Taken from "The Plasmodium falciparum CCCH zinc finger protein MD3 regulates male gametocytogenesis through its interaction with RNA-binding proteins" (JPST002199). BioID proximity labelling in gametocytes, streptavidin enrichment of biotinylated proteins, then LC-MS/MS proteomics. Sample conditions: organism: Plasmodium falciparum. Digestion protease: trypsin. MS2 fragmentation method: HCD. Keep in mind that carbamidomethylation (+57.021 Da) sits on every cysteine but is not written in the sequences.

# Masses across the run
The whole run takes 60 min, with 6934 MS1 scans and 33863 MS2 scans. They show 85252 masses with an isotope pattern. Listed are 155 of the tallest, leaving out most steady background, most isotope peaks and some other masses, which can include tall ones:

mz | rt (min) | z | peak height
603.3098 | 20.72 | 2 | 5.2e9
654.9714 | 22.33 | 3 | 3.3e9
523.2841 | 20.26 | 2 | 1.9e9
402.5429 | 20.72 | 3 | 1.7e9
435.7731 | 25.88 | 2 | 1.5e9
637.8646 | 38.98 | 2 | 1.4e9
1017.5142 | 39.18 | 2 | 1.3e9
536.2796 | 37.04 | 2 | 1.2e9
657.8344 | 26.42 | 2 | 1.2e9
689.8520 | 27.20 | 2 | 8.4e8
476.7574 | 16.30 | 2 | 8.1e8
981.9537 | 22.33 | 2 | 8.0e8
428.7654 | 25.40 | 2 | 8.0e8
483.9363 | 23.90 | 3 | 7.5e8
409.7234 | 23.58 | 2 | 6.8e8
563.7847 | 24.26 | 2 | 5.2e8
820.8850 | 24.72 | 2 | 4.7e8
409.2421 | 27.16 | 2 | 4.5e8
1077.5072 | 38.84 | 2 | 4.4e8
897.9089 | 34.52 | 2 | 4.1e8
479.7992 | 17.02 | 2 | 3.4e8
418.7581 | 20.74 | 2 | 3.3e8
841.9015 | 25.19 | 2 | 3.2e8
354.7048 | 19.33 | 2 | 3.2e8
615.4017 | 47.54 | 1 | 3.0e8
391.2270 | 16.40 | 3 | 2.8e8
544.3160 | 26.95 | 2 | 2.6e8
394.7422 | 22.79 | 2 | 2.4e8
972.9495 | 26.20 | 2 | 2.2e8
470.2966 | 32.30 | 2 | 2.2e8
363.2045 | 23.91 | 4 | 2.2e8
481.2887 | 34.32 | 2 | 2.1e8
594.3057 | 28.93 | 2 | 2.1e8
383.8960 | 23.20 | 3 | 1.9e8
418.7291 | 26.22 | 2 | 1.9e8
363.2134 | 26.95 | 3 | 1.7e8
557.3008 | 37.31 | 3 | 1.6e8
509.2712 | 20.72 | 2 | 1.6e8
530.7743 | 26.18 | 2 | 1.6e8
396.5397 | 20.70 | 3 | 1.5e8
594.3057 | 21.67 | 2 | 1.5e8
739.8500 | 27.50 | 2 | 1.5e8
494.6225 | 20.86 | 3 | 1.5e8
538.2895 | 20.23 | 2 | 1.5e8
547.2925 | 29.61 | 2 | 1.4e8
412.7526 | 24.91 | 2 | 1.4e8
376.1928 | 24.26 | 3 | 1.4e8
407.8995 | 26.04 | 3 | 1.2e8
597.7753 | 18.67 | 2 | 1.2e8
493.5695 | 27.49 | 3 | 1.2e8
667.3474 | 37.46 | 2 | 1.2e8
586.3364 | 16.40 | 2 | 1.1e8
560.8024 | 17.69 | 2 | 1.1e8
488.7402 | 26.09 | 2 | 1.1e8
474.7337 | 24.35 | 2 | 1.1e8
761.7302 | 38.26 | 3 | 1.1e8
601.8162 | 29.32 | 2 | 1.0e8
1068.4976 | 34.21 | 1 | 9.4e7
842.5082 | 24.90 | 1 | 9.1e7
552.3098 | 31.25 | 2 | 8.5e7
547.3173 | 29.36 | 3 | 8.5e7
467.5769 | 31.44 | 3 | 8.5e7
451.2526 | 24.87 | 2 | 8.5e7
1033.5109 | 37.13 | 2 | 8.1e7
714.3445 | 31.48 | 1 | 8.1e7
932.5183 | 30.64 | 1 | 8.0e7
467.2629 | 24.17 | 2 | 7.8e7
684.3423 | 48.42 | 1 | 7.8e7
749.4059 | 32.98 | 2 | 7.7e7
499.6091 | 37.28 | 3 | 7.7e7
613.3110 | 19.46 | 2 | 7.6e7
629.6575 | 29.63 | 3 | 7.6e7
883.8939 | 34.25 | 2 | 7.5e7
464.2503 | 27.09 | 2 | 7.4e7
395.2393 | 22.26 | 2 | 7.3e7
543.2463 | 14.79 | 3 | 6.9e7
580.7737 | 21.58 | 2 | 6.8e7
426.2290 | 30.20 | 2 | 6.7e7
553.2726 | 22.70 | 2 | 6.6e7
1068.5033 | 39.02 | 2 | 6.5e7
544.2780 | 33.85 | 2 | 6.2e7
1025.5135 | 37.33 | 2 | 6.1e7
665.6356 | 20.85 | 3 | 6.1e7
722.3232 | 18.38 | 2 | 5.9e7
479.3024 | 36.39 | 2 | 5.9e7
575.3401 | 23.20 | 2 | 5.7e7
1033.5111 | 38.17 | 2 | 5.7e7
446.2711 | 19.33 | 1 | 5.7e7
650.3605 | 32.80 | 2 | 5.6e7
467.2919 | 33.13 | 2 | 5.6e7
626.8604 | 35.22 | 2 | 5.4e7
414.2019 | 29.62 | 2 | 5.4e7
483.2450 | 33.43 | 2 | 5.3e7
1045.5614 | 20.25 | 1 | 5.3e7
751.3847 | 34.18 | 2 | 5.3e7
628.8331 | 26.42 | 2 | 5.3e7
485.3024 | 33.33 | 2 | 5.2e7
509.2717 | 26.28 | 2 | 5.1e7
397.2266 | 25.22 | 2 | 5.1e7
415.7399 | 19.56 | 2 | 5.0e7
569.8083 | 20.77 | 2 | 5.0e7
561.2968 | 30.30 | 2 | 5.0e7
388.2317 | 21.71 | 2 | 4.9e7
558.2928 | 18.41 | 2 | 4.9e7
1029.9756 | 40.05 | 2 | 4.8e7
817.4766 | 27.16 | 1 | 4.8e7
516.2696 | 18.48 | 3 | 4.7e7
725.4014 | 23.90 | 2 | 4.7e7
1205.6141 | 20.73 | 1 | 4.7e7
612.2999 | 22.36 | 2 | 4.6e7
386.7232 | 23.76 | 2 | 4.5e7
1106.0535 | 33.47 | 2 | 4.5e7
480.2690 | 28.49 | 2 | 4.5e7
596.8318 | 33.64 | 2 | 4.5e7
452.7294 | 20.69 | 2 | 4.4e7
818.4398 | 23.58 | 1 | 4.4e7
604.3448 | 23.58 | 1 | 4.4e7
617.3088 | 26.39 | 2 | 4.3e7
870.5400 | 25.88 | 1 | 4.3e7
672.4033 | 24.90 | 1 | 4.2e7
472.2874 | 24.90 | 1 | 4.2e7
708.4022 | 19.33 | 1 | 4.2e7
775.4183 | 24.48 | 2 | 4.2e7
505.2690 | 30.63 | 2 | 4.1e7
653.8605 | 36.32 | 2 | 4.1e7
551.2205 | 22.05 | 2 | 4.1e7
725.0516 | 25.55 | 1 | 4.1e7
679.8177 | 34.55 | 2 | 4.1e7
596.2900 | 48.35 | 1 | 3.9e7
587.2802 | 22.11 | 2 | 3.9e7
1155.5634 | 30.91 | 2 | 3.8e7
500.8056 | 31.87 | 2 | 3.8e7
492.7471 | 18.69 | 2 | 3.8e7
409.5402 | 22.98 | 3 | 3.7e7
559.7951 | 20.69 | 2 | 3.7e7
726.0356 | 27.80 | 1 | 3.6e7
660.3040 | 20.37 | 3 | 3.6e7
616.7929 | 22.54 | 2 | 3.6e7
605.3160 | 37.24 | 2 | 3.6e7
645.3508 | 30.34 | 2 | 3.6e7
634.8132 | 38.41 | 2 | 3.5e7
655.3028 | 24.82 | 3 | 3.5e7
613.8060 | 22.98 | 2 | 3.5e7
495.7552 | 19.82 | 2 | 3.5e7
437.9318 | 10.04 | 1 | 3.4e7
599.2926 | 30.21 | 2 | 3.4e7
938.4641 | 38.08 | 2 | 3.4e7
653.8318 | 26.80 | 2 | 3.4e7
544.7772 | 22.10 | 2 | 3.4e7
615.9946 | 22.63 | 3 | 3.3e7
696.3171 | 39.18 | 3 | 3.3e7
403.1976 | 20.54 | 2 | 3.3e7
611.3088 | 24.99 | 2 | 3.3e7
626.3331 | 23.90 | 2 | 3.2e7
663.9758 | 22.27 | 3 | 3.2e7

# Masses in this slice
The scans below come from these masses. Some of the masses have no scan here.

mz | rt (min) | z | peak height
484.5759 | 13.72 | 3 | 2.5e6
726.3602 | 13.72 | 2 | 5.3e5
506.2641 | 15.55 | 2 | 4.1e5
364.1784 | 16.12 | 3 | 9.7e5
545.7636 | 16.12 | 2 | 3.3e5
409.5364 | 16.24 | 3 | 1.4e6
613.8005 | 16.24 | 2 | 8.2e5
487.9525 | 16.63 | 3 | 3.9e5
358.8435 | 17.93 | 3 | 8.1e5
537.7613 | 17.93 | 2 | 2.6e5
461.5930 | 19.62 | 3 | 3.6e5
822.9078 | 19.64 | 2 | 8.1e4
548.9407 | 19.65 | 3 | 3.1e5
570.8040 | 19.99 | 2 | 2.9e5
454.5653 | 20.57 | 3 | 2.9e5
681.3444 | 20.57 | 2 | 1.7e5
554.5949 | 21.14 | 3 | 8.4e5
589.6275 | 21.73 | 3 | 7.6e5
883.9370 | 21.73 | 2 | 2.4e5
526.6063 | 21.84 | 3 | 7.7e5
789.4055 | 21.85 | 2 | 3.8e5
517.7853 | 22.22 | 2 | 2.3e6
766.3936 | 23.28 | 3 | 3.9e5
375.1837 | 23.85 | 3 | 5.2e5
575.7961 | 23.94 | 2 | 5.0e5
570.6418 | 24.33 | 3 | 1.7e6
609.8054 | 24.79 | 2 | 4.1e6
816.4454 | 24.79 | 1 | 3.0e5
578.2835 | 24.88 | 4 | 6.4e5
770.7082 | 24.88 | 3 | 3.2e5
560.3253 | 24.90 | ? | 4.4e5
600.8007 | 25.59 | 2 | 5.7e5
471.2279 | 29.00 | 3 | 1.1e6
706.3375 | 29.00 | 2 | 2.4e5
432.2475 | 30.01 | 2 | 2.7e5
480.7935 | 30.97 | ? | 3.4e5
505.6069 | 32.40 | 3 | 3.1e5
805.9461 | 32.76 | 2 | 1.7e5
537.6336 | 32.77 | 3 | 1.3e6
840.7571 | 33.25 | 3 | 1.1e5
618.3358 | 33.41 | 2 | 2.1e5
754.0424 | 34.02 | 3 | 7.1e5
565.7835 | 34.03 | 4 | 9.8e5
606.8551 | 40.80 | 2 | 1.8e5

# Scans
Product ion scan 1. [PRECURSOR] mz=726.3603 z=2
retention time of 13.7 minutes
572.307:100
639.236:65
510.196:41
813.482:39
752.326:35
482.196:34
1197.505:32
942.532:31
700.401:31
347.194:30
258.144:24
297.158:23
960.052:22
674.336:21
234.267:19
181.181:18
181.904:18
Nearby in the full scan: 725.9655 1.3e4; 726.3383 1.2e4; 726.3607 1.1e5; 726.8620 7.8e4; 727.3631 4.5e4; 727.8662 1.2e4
Candidate: DEQHELKPQAEK (0.90)
Identified fragments: 258.144 [y2-H2O+], 297.158 [int(PQA)], 347.194 [y3+], 510.196 [b4+], 572.307 [y5+], 639.236 [b5+], 700.401 [y6+], 752.326 [b6+], 813.482 [y7+], 942.532 [y8+]

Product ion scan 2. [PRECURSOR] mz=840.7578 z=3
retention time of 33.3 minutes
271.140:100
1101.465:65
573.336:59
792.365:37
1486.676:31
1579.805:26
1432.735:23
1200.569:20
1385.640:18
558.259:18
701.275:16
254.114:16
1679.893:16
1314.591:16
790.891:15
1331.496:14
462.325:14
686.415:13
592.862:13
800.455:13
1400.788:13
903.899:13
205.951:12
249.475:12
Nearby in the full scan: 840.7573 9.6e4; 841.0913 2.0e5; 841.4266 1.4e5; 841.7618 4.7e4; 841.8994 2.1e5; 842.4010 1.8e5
Candidate: NGVISQENVFDTSESLNLPSNKK (0.90)
Identified fragments: 254.114 [b3-NH3+], 271.140 [b3+], 573.336 [y5+], 686.415 [y6+], 800.455 [y7+], 1432.735 [y13+], 1579.805 [y14+]

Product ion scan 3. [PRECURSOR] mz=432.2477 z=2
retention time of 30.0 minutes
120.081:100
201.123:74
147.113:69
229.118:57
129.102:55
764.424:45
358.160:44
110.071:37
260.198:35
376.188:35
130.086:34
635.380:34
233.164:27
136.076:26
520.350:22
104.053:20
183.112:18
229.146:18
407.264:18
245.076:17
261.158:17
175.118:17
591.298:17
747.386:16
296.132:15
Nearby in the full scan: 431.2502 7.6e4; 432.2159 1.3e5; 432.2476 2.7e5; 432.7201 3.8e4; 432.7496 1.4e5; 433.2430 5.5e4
Candidate: VEDIFIK (0.60); alternatively LDDLFLK (0.35)
More than one peptide fits the precursor and some of the fragments.
Identified fragments under the best match: 120.081 [immonium F], 129.102 [y1-H2O+], 130.086 [y1-NH3+], 147.113 [y1+], 201.123 [a2+], 229.118 [b2+], 233.164 [int(IF-CO)], 245.076 [int(ED)], 260.198 [y2+], 261.158 [int(IF)], 358.160 [int(EDI)], 376.188 [int(DIF)], 407.264 [y3+], 520.350 [y4+], 635.380 [y5+], 747.386 [y6-NH3+], 764.424 [y6+]

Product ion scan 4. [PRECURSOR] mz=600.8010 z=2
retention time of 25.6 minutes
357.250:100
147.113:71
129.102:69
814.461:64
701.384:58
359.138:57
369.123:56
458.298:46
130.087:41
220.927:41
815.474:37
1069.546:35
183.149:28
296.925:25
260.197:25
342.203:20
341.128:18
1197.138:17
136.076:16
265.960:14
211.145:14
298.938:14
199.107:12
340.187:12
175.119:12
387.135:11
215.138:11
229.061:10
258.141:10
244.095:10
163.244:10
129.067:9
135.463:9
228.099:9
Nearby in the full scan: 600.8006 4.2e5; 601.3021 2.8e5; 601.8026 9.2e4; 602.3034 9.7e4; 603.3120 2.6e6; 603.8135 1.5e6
Candidate: MD(-h2o)GTLNETPLK (0.45); alternatively MD(-h2o)GTLNETPIK (0.45); alternatively another sequence or form (0.10)
The sequence fits with Ile and with Leu.
Identified fragments under the best match: 129.102 [y1-H2O+], 130.087 [y1-NH3+], 147.113 [y1+], 183.149 [int(PL-CO)], 199.107 [int(TP)], 211.145 [int(PL)], 215.138 [int(TL)], 229.061 [b2+], 244.095 [int(NE)], 260.197 [y2+], 357.250 [y3+], 359.138 [a4+], 369.123 [b4-H2O+], 387.135 [b4+], 458.298 [y4+], 701.384 [y6+], 814.461 [y7+], 1069.546 [y10+]

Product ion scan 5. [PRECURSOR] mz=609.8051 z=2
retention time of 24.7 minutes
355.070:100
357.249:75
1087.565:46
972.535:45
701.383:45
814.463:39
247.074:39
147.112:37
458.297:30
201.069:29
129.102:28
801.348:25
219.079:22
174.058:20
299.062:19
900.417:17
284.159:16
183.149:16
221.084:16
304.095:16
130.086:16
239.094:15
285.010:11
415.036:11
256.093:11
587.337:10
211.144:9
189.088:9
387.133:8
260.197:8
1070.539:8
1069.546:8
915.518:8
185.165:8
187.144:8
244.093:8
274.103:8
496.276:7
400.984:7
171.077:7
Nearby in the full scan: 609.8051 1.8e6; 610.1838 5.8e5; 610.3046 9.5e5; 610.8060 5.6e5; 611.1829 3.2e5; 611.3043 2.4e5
Candidate: MDGTLNETPIK (0.85); alternatively MDGTLNETPLK (0.15)
The sequence fits with Ile and with Leu.
Identified fragments under the best match: 129.102 [y1-H2O+], 130.086 [y1-NH3+], 147.112 [y1+], 183.149 [int(PI-CO)], 211.144 [int(PI)], 219.079 [a2+], 244.093 [int(NE)], 247.074 [b2+], 256.093 [int(DGT-H2O)], 260.197 [y2+], 274.103 [int(DGT)], 304.095 [b3+], 357.249 [y3+], 387.133 [b4-H2O+], 458.297 [y4+], 587.337 [y5+], 701.383 [y6+], 814.463 [y7+], 915.518 [y8+], 972.535 [y9+], 1069.546 [y10-H2O+], 1070.539 [y10-NH3+], 1087.565 [y10+]

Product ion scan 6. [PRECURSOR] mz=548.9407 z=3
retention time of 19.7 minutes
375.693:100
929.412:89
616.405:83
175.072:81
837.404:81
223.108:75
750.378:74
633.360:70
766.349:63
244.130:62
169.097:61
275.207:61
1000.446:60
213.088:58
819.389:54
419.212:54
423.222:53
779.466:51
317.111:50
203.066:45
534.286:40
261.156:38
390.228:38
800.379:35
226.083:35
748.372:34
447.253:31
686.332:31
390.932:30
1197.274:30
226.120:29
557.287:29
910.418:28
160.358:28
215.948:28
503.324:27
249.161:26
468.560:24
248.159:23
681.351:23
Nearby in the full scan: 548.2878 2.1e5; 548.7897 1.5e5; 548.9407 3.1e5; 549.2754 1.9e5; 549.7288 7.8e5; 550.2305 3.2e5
Candidate: KGIEEENPDASLNTK (0.90)
Identified fragments: 169.097 [b2-NH3+], 248.159 [y2+], 423.222 [y8++], 557.287 [b5+], 633.360 [y6+], 686.332 [b6+], 748.372 [y7+], 800.379 [b7+]

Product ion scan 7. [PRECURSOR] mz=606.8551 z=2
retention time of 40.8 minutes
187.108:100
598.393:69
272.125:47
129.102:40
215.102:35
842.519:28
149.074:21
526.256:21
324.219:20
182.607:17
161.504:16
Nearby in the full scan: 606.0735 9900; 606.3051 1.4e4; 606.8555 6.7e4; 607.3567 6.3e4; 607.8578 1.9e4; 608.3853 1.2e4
Candidate: DVGVMIPLIQK (0.90)
Identified fragments: 129.102 [y1-H2O+], 187.108 [a2+], 215.102 [b2+], 272.125 [b3+], 598.393 [y5+], 842.519 [y7+]

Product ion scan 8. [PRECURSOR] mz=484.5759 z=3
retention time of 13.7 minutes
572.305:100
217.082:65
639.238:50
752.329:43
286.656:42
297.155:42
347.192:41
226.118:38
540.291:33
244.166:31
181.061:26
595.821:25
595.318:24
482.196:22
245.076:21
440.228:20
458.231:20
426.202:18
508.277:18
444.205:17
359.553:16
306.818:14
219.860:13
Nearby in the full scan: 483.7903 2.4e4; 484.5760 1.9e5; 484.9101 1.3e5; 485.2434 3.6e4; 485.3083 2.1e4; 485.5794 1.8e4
Same neutral mass as scan 1, in a different charge state and at about the same time. Recurring here: that scan's b5+, b6+, y3+ and y5+.
Candidate: DEQHELKPQAEK (0.99)
Identified fragments: 217.082 [a2+], 226.118 [int(PQ)], 245.076 [b2+], 286.656 [y5++], 297.155 [int(PQA)], 347.192 [y3+], 426.202 [int(PQAE)], 458.231 [y4-NH3+], 540.291 [y9++], 572.305 [y5+], 595.318 [y10-H2O++], 595.821 [y10-H2O++ M+1], 639.238 [b5+], 752.329 [b6+]

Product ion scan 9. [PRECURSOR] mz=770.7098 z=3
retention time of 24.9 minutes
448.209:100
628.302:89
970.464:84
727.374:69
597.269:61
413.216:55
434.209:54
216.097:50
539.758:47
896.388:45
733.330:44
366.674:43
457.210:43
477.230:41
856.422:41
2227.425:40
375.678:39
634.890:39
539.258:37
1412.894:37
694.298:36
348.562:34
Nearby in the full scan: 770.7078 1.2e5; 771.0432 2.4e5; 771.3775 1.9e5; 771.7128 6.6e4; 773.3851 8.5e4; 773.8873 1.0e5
Candidate: QEQIHNYVTNLNEVSQHEK (0.90)
Identified fragments: 216.097 [int(TN)], 366.674 [b6-H2O++], 375.678 [b6++], 413.216 [y3+], 448.209 [b7-H2O++], 457.210 [b7++], 628.302 [y5+], 727.374 [y6+], 733.330 [b6-NH3+], 856.422 [y7+], 896.388 [b7-NH3+], 970.464 [y8+]

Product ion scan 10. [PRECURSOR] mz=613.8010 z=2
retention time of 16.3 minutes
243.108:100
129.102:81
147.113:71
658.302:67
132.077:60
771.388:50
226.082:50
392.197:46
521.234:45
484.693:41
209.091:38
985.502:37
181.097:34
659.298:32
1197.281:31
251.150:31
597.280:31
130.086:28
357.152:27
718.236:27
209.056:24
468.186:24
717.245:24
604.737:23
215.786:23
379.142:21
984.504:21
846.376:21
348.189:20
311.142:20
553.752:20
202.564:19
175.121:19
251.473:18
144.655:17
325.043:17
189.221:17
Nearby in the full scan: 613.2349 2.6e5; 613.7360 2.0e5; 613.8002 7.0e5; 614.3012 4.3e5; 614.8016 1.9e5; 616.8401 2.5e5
Candidate: NQNVIHENMK (0.99)
Identified fragments: 129.102 [y1-H2O+], 130.086 [y1-NH3+], 147.113 [y1+], 226.082 [b2-NH3+], 243.108 [b2+], 357.152 [b3+], 392.197 [y3+], 521.234 [y4+], 658.302 [y5+], 771.388 [y6+], 984.504 [y8+]

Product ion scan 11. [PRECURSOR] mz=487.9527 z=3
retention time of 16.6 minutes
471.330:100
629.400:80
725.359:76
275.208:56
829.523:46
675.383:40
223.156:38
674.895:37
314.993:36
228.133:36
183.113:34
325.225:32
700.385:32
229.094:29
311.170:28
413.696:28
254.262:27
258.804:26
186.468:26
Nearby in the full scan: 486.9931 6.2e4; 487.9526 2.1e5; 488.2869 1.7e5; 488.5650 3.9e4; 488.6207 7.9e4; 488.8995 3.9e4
Candidate: LNNYKTVSAPVKK (0.99)
Identified fragments: 228.133 [b2+], 229.094 [int(NN)], 275.208 [y2+], 325.225 [int(PVK)], 471.330 [y4+], 629.400 [y6+], 674.895 [y12++], 829.523 [y8+]

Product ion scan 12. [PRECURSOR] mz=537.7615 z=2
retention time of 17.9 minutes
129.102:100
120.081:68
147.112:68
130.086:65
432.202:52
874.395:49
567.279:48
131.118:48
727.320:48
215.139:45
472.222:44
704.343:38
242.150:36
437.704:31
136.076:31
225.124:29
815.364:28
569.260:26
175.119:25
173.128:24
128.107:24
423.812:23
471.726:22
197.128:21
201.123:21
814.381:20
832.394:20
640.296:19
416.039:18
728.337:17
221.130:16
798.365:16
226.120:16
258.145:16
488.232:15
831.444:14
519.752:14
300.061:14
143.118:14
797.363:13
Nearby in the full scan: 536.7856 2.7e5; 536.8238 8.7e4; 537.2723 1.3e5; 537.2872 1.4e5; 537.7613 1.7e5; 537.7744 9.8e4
Candidate: VTFSAHPCR (0.99)
Identified fragments: 120.081 [immonium F], 173.128 [a2+], 175.119 [y1+], 201.123 [b2+], 432.202 [y3+], 437.704 [y7++], 488.232 [y8++], 569.260 [y4+], 640.296 [y5+], 727.320 [y6+], 874.395 [y7+]

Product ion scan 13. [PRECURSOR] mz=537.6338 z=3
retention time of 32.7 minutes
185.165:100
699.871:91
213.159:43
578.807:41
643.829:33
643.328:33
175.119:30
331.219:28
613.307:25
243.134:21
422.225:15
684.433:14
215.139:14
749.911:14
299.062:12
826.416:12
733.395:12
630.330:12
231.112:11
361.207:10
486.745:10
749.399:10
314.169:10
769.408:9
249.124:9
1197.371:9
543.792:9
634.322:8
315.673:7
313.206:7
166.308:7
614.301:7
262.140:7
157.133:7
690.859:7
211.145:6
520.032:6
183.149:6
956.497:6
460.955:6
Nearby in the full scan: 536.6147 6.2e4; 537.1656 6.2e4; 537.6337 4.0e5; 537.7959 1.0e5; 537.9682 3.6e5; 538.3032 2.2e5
Candidate: LVLEALENVPSDRR (0.99)
Identified fragments: 175.119 [y1+], 185.165 [a2+], 213.159 [b2+], 215.139 [int(LE-CO)], 243.134 [int(LE)], 313.206 [y2-H2O+], 314.169 [int(LEA)], 315.673 [y5++], 331.219 [y2+], 422.225 [y7++], 486.745 [y8++], 578.807 [y10++], 613.307 [y5-NH3+], 630.330 [y5+], 634.322 [y11-H2O++], 643.328 [y11++], 643.829 [y11++ M+1], 690.859 [y12-H2O++], 699.871 [y12++], 749.399 [y13++], 826.416 [y7-NH3+]

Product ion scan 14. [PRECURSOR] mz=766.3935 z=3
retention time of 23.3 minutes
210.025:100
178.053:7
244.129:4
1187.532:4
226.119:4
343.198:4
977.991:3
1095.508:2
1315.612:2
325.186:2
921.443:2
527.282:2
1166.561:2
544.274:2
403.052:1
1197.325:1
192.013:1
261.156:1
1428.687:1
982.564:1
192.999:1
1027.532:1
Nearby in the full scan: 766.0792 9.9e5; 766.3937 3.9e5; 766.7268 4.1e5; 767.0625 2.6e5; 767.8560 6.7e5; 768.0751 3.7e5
Candidate: DKVIGQEVIKGDVNEEGPENK (0.90)
Identified fragments: 226.119 [b2-H2O+], 244.129 [b2+], 261.156 [y2+], 325.186 [b3-H2O+], 343.198 [b3+], 544.274 [y5+], 921.443 [y17++], 977.991 [y18++], 982.564 [b9+], 1027.532 [y19++], 1187.532 [y11+], 1315.612 [y12+], 1428.687 [y13+]

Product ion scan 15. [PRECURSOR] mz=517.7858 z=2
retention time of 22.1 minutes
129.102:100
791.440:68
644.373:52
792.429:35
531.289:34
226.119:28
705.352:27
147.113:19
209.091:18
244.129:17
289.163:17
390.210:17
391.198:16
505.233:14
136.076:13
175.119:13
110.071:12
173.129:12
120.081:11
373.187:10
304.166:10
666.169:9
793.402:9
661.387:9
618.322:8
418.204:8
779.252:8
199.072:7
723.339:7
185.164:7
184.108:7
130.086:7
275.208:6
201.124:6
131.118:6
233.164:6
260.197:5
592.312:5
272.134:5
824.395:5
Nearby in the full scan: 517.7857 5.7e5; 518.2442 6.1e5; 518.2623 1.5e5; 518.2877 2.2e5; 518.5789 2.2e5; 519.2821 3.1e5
Candidate: DKFIIENR (0.99)
Identified fragments: 120.081 [immonium F], 175.119 [y1+], 226.119 [b2-H2O+], 244.129 [b2+], 272.134 [y2-NH3+], 289.163 [y2+], 373.187 [b3-H2O+], 391.198 [b3+], 418.204 [y3+], 531.289 [y4+], 644.373 [y5+], 791.440 [y6+]

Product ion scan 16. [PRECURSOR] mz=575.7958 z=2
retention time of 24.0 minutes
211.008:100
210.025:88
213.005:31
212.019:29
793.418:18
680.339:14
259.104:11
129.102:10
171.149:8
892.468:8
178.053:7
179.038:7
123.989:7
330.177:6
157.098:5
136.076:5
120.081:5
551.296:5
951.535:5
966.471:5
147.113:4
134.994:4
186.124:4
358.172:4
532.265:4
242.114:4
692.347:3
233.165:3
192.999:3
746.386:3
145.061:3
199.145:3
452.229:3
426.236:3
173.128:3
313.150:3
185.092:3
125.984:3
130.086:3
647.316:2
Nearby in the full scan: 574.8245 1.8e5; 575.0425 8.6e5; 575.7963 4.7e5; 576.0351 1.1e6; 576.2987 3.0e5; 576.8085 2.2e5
Candidate: SGNVIEVYNR (0.90)
Identified fragments: 136.076 [immonium Y], 145.061 [b2+], 259.104 [b3+], 330.177 [a4+], 358.172 [b4+], 452.229 [y3+], 551.296 [y4+], 680.339 [y5+], 793.418 [y6+]

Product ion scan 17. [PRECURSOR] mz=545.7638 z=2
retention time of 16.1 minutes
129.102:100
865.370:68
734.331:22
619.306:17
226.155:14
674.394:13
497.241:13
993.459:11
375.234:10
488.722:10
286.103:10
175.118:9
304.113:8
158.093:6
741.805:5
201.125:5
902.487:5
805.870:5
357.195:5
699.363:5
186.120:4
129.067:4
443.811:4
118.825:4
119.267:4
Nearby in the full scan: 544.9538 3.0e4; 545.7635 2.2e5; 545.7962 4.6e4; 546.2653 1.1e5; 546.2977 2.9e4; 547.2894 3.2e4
Candidate: PKMDEDISR (0.99)
Identified fragments: 158.093 [y1-NH3+], 175.118 [y1+], 201.125 [int(IS)], 226.155 [b2+], 357.195 [b3+], 375.234 [y3+], 488.722 [y8-NH3++], 497.241 [y8++], 619.306 [y5+], 734.331 [y6+], 865.370 [y7+], 993.459 [y8+]

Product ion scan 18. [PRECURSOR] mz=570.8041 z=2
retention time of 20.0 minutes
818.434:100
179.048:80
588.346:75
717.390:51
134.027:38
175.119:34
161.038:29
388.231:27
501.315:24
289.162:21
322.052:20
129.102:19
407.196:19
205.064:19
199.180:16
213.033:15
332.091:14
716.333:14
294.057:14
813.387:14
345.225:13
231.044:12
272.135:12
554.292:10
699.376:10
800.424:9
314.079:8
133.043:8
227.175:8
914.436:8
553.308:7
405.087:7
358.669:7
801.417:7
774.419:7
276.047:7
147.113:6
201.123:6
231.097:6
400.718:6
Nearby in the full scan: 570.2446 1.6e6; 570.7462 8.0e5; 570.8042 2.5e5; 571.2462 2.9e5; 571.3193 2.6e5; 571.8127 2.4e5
Candidate: IITPPNGDGTR (0.90)
Identified fragments: 175.119 [y1+], 199.180 [a2+], 227.175 [b2+], 358.669 [y7++], 407.196 [y8++], 716.333 [y7+], 813.387 [y8+], 914.436 [y9+]

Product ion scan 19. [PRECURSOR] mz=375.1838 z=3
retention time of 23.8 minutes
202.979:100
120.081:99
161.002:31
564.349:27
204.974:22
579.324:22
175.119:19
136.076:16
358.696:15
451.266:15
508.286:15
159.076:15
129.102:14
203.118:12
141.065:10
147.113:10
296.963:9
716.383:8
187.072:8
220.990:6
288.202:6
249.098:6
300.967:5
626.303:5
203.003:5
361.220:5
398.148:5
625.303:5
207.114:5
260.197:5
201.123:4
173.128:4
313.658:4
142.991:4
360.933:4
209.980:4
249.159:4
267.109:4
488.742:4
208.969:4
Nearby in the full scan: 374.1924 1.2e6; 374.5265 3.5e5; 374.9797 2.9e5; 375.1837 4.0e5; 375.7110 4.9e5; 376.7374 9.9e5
Candidate: FMEHAFVSR (0.99)
Identified fragments: 120.081 [immonium F], 175.119 [y1+], 358.696 [y6++], 361.220 [y3+], 398.148 [int(MEH)], 488.742 [y8++], 508.286 [y4+], 579.324 [y5+], 716.383 [y6+]

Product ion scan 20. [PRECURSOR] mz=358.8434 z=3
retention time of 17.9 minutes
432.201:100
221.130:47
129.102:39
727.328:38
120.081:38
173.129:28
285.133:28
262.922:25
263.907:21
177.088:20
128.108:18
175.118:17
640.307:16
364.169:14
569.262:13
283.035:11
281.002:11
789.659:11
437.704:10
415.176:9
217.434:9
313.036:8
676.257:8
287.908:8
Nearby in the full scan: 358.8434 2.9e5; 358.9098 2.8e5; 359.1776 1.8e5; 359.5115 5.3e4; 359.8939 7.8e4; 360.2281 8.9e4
The same neutral mass as scan 12, at another charge and at about the same time. The peaks in common include scan 12's y1+, y3+, y4+, y5+, y6+ and y7++.
Candidate: VTFSAHPCR (0.99)
Identified fragments: 120.081 [immonium F], 173.129 [a2+], 175.118 [y1+], 285.133 [y4++], 364.169 [y6++], 415.176 [y3-NH3+], 432.201 [y3+], 437.704 [y7++], 569.262 [y4+], 640.307 [y5+], 727.328 [y6+]

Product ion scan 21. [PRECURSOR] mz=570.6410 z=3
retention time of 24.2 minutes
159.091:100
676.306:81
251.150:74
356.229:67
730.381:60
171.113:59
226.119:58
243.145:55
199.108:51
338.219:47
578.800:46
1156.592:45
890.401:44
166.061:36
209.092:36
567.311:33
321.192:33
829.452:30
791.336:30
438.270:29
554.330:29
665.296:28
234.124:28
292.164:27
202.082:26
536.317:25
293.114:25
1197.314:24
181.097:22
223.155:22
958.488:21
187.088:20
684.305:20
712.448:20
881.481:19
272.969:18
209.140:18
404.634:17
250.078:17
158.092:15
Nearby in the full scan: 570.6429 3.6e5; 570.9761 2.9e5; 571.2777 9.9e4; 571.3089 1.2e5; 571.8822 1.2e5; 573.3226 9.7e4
Candidate: NKLPTPTEVYEYKK (0.99)
Identified fragments: 226.119 [b2-NH3+], 243.145 [b2+], 338.219 [b3-H2O+], 356.229 [b3+], 438.270 [y3+], 536.317 [b5-H2O+], 554.330 [b5+], 567.311 [y4+], 578.800 [y9++], 730.381 [y5+], 829.452 [y6+], 881.481 [b8+], 958.488 [y7+], 1156.592 [y9+]

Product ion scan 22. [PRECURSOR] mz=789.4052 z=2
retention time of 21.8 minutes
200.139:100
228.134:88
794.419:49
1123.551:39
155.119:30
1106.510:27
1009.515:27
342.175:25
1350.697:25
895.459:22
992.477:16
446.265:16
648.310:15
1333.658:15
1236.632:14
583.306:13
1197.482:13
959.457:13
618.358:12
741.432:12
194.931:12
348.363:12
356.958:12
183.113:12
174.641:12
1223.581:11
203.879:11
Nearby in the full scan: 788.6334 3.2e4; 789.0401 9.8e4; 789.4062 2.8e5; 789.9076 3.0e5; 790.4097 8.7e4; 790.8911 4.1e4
Candidate: NINLNNTPNHDAIK (0.99)
Identified fragments: 200.139 [a2+], 228.134 [b2+], 342.175 [b3+], 446.265 [y4+], 648.310 [int(PNHDAI)], 794.419 [y7+], 895.459 [y8+], 992.477 [y9-NH3+], 1009.515 [y9+], 1106.510 [y10-NH3+], 1123.551 [y10+], 1236.632 [y11+], 1333.658 [y12-NH3+], 1350.697 [y12+]

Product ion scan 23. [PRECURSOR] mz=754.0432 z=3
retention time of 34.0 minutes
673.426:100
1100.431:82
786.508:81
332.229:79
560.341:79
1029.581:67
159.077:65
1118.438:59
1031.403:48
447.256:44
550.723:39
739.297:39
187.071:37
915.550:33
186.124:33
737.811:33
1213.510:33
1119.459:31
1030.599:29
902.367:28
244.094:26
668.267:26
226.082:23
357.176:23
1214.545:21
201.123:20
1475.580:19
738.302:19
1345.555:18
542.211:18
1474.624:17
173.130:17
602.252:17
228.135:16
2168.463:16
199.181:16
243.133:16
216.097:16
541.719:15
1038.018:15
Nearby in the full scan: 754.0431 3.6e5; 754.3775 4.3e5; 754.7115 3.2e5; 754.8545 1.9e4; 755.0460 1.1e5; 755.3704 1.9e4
Candidate: DATNEHAYESLNELILDGKK (0.99)
Identified fragments: 159.077 [a2+], 173.130 [int(SL-CO)], 186.124 [int(GK)], 187.071 [b2+], 201.123 [int(SL)], 216.097 [int(TN)], 226.082 [int(NE-H2O)], 228.135 [int(LN)], 243.133 [int(EL)], 244.094 [int(NE)], 332.229 [y3+], 357.176 [int(LNE)], 447.256 [y4+], 550.723 [b10-H2O++], 560.341 [y5+], 668.267 [b6+], 673.426 [y6+], 737.811 [b13++], 739.297 [b7+], 786.508 [y7+], 902.367 [b8+], 915.550 [y8+], 1029.581 [y9+], 1031.403 [b9+], 1100.431 [b10-H2O+], 1118.438 [b10+], 1213.510 [b11-H2O+], 1345.555 [b12+], 1474.624 [b13+]

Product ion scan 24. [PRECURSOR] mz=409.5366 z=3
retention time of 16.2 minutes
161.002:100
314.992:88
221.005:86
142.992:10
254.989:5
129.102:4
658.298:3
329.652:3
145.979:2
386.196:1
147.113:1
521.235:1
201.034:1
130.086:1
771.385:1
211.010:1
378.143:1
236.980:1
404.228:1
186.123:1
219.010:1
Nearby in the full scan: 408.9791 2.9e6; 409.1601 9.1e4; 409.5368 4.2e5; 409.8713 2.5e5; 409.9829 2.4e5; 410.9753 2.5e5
Same neutral mass as scan 10, in a different charge state and at about the same time. Shared peaks include scan 10's y1+, y4+, y5+ and y6+.
Candidate: NQNVIHENMK (0.90)
Identified fragments: 129.102 [y1-H2O+], 130.086 [y1-NH3+], 147.113 [y1+], 329.652 [y5++], 386.196 [y6++], 521.235 [y4+], 658.298 [y5+], 771.385 [y6+]

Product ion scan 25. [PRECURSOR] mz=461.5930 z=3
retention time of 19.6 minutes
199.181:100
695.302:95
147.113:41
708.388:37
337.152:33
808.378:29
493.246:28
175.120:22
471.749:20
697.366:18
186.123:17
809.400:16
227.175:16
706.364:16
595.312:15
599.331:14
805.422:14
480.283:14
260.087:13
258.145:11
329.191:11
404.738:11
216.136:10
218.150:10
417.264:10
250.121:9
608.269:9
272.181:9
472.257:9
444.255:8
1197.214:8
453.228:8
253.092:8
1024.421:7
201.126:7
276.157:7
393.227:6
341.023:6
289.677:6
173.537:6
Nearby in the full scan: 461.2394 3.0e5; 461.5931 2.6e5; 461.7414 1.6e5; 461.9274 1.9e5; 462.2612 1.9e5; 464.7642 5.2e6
Candidate: GKGVVHVDTTLEK (0.99)
Identified fragments: 147.113 [y1+], 186.123 [b2+], 258.145 [y2-H2O+], 276.157 [y2+], 289.677 [b6++], 471.749 [y8++], 599.331 [y11++], 706.364 [y6+], 805.422 [y7+]

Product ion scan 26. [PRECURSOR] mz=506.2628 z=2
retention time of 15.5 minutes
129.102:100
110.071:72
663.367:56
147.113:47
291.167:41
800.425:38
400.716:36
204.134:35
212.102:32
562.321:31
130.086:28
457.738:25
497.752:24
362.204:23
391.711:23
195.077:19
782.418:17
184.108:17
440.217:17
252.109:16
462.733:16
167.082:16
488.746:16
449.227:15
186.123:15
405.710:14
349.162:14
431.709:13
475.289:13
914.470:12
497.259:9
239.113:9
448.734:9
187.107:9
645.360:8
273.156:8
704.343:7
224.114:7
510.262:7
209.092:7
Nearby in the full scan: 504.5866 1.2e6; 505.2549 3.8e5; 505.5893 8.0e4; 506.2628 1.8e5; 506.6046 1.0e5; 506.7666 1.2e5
Candidate: PNHTSLASGK (0.99)
Identified fragments: 110.071 [immonium H], 129.102 [y1-H2O+], 130.086 [y1-NH3+], 147.113 [y1+], 184.108 [a2+], 186.123 [y2-H2O+], 187.107 [y2-NH3+], 195.077 [b2-NH3+], 204.134 [y2+], 212.102 [b2+], 224.114 [int(NH-CO)], 239.113 [int(HT)], 252.109 [int(NH)], 273.156 [y3-H2O+], 291.167 [y3+], 349.162 [b3+], 362.204 [y4+], 391.711 [y8-H2O++], 400.716 [y8++], 448.734 [y9-H2O++], 449.227 [y9-NH3++], 457.738 [y9++], 475.289 [y5+], 497.259 [precursor-H2O++], 497.752 [precursor-NH3++], 562.321 [y6+], 645.360 [y7-H2O+], 663.367 [y7+], 782.418 [y8-H2O+], 800.425 [y8+], 914.470 [y9+]

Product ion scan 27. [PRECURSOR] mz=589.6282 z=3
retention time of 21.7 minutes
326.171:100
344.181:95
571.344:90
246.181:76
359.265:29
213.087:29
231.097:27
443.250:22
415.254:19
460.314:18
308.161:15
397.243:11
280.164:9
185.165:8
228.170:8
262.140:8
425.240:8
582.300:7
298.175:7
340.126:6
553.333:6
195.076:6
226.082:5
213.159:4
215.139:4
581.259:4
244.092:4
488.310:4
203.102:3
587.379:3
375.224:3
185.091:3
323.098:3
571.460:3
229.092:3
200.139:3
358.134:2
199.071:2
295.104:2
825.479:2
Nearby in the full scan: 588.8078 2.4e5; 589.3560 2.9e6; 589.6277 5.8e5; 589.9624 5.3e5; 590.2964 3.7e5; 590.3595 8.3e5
Candidate: ENNLNNENTHVIIDK (0.90)
Identified fragments: 226.082 [b2-H2O+], 244.092 [b2+], 262.140 [y2+], 340.126 [b3-H2O+], 358.134 [b3+], 375.224 [y3+], 488.310 [y4+], 587.379 [y5+], 825.479 [y7+]

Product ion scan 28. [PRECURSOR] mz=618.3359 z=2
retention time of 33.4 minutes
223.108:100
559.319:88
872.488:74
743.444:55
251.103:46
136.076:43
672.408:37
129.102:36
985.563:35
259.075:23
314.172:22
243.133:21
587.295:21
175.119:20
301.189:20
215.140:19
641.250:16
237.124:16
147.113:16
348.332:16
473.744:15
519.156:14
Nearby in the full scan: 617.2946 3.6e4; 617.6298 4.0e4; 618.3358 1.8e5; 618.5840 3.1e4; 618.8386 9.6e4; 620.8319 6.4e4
Candidate: SYLEALPSSIR (0.99)
Identified fragments: 136.076 [immonium Y], 175.119 [y1+], 215.140 [int(LE-CO)], 223.108 [a2+], 243.133 [int(LE)], 251.103 [b2+], 314.172 [int(LEA)], 559.319 [y5+], 672.408 [y6+], 743.444 [y7+], 872.488 [y8+], 985.563 [y9+]

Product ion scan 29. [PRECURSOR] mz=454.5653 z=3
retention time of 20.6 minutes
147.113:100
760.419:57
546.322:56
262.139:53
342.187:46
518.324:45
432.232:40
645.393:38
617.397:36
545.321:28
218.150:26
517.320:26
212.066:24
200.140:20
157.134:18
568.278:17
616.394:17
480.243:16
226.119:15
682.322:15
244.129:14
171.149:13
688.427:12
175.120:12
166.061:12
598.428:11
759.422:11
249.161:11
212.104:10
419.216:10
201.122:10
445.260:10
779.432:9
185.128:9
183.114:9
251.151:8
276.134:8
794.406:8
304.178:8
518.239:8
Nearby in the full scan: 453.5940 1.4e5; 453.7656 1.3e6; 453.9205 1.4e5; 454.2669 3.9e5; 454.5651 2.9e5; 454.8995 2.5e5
Candidate: ARNPENTVFDAK (0.99)
Identified fragments: 147.113 [y1+], 200.140 [y2-H2O+], 201.122 [y2-NH3+], 218.150 [y2+], 276.134 [b5-NH3++], 342.187 [b3+], 480.243 [y4+], 568.278 [b5+], 682.322 [b6+], 794.406 [y7+]

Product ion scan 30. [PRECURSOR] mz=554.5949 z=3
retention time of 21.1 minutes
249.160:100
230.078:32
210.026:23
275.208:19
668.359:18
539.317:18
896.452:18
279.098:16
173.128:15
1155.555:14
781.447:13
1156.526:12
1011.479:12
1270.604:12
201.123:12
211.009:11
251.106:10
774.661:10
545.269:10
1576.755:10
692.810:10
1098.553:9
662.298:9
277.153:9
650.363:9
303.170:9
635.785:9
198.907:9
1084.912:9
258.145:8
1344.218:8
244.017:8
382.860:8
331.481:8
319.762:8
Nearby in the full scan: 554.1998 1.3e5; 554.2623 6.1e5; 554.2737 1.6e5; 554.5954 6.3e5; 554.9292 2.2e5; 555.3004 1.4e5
Candidate: YINDGSDDLETYKK via the M+1 peak (0.99)
Identified fragments: 230.078 [int(ND)], 249.160 [a2+], 275.208 [y2+], 277.153 [b2+], 539.317 [y4+], 635.785 [y11++], 650.363 [y5-H2O+], 668.359 [y5+], 692.810 [y12++], 781.447 [y6+], 1011.479 [y8+], 1155.555 [y10+], 1270.604 [y11+]

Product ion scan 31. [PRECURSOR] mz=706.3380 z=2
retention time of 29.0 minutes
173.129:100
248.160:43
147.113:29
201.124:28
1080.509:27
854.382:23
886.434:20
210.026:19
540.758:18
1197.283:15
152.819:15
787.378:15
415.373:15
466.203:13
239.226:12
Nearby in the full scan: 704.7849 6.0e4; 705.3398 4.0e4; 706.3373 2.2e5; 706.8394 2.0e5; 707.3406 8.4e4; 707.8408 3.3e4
Candidate: SIMGHVNDYFTK (0.99)
Identified fragments: 147.113 [y1+], 173.129 [a2+], 201.124 [b2+], 248.160 [y2+], 466.203 [int(HVND)], 540.758 [y9++], 854.382 [b8+], 886.434 [y7+], 1080.509 [y9+]

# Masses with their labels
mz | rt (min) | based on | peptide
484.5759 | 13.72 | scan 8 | DEQHELKPQAEK
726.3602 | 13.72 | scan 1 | DEQHELKPQAEK
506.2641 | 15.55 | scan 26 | PNHTSLASGK
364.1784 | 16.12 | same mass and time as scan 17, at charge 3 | PKMDEDISR
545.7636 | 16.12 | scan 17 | PKMDEDISR
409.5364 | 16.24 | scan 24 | NQNVIHENMK
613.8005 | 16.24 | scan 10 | NQNVIHENMK
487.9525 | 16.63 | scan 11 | LNNYKTVSAPVKK
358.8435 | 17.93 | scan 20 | VTFSAHPCR
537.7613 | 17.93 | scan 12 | VTFSAHPCR
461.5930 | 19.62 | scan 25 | GKGVVHVDTTLEK
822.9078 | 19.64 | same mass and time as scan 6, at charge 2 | KGIEEENPDASLNTK
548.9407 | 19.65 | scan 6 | KGIEEENPDASLNTK
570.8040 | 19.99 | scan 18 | IITPPNGDGTR
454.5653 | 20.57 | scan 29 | ARNPENTVFDAK
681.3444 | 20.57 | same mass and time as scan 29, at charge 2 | ARNPENTVFDAK
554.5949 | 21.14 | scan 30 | YINDGSDDLETYKK via the M+1 peak
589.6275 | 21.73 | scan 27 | ENNLNNENTHVIIDK
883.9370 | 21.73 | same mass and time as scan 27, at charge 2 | ENNLNNENTHVIIDK
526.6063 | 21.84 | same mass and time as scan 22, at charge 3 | NINLNNTPNHDAIK
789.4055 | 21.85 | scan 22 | NINLNNTPNHDAIK
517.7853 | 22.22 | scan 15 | DKFIIENR
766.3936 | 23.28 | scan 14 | DKVIGQEVIKGDVNEEGPENK
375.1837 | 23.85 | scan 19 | FMEHAFVSR
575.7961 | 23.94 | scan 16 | SGNVIEVYNR
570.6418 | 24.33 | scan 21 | NKLPTPTEVYEYKK
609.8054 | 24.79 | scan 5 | MDGTLNETPIK
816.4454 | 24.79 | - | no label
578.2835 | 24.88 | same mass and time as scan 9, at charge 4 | QEQIHNYVTNLNEVSQHEK
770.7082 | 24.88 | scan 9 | QEQIHNYVTNLNEVSQHEK
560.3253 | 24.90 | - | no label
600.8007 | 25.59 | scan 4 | MD(-h2o)GTLNETPLK (I or L uncertain)
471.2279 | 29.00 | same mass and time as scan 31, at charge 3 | SIMGHVNDYFTK
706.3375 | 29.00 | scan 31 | SIMGHVNDYFTK
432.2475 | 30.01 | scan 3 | VEDIFIK (uncertain)
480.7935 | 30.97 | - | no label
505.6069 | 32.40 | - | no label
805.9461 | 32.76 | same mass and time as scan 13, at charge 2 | LVLEALENVPSDRR
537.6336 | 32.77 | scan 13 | LVLEALENVPSDRR
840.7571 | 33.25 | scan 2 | NGVISQENVFDTSESLNLPSNKK
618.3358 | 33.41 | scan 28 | SYLEALPSSIR
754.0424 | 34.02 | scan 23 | DATNEHAYESLNELILDGKK
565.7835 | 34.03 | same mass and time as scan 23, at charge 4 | DATNEHAYESLNELILDGKK
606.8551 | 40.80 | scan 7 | DVGVMIPLIQK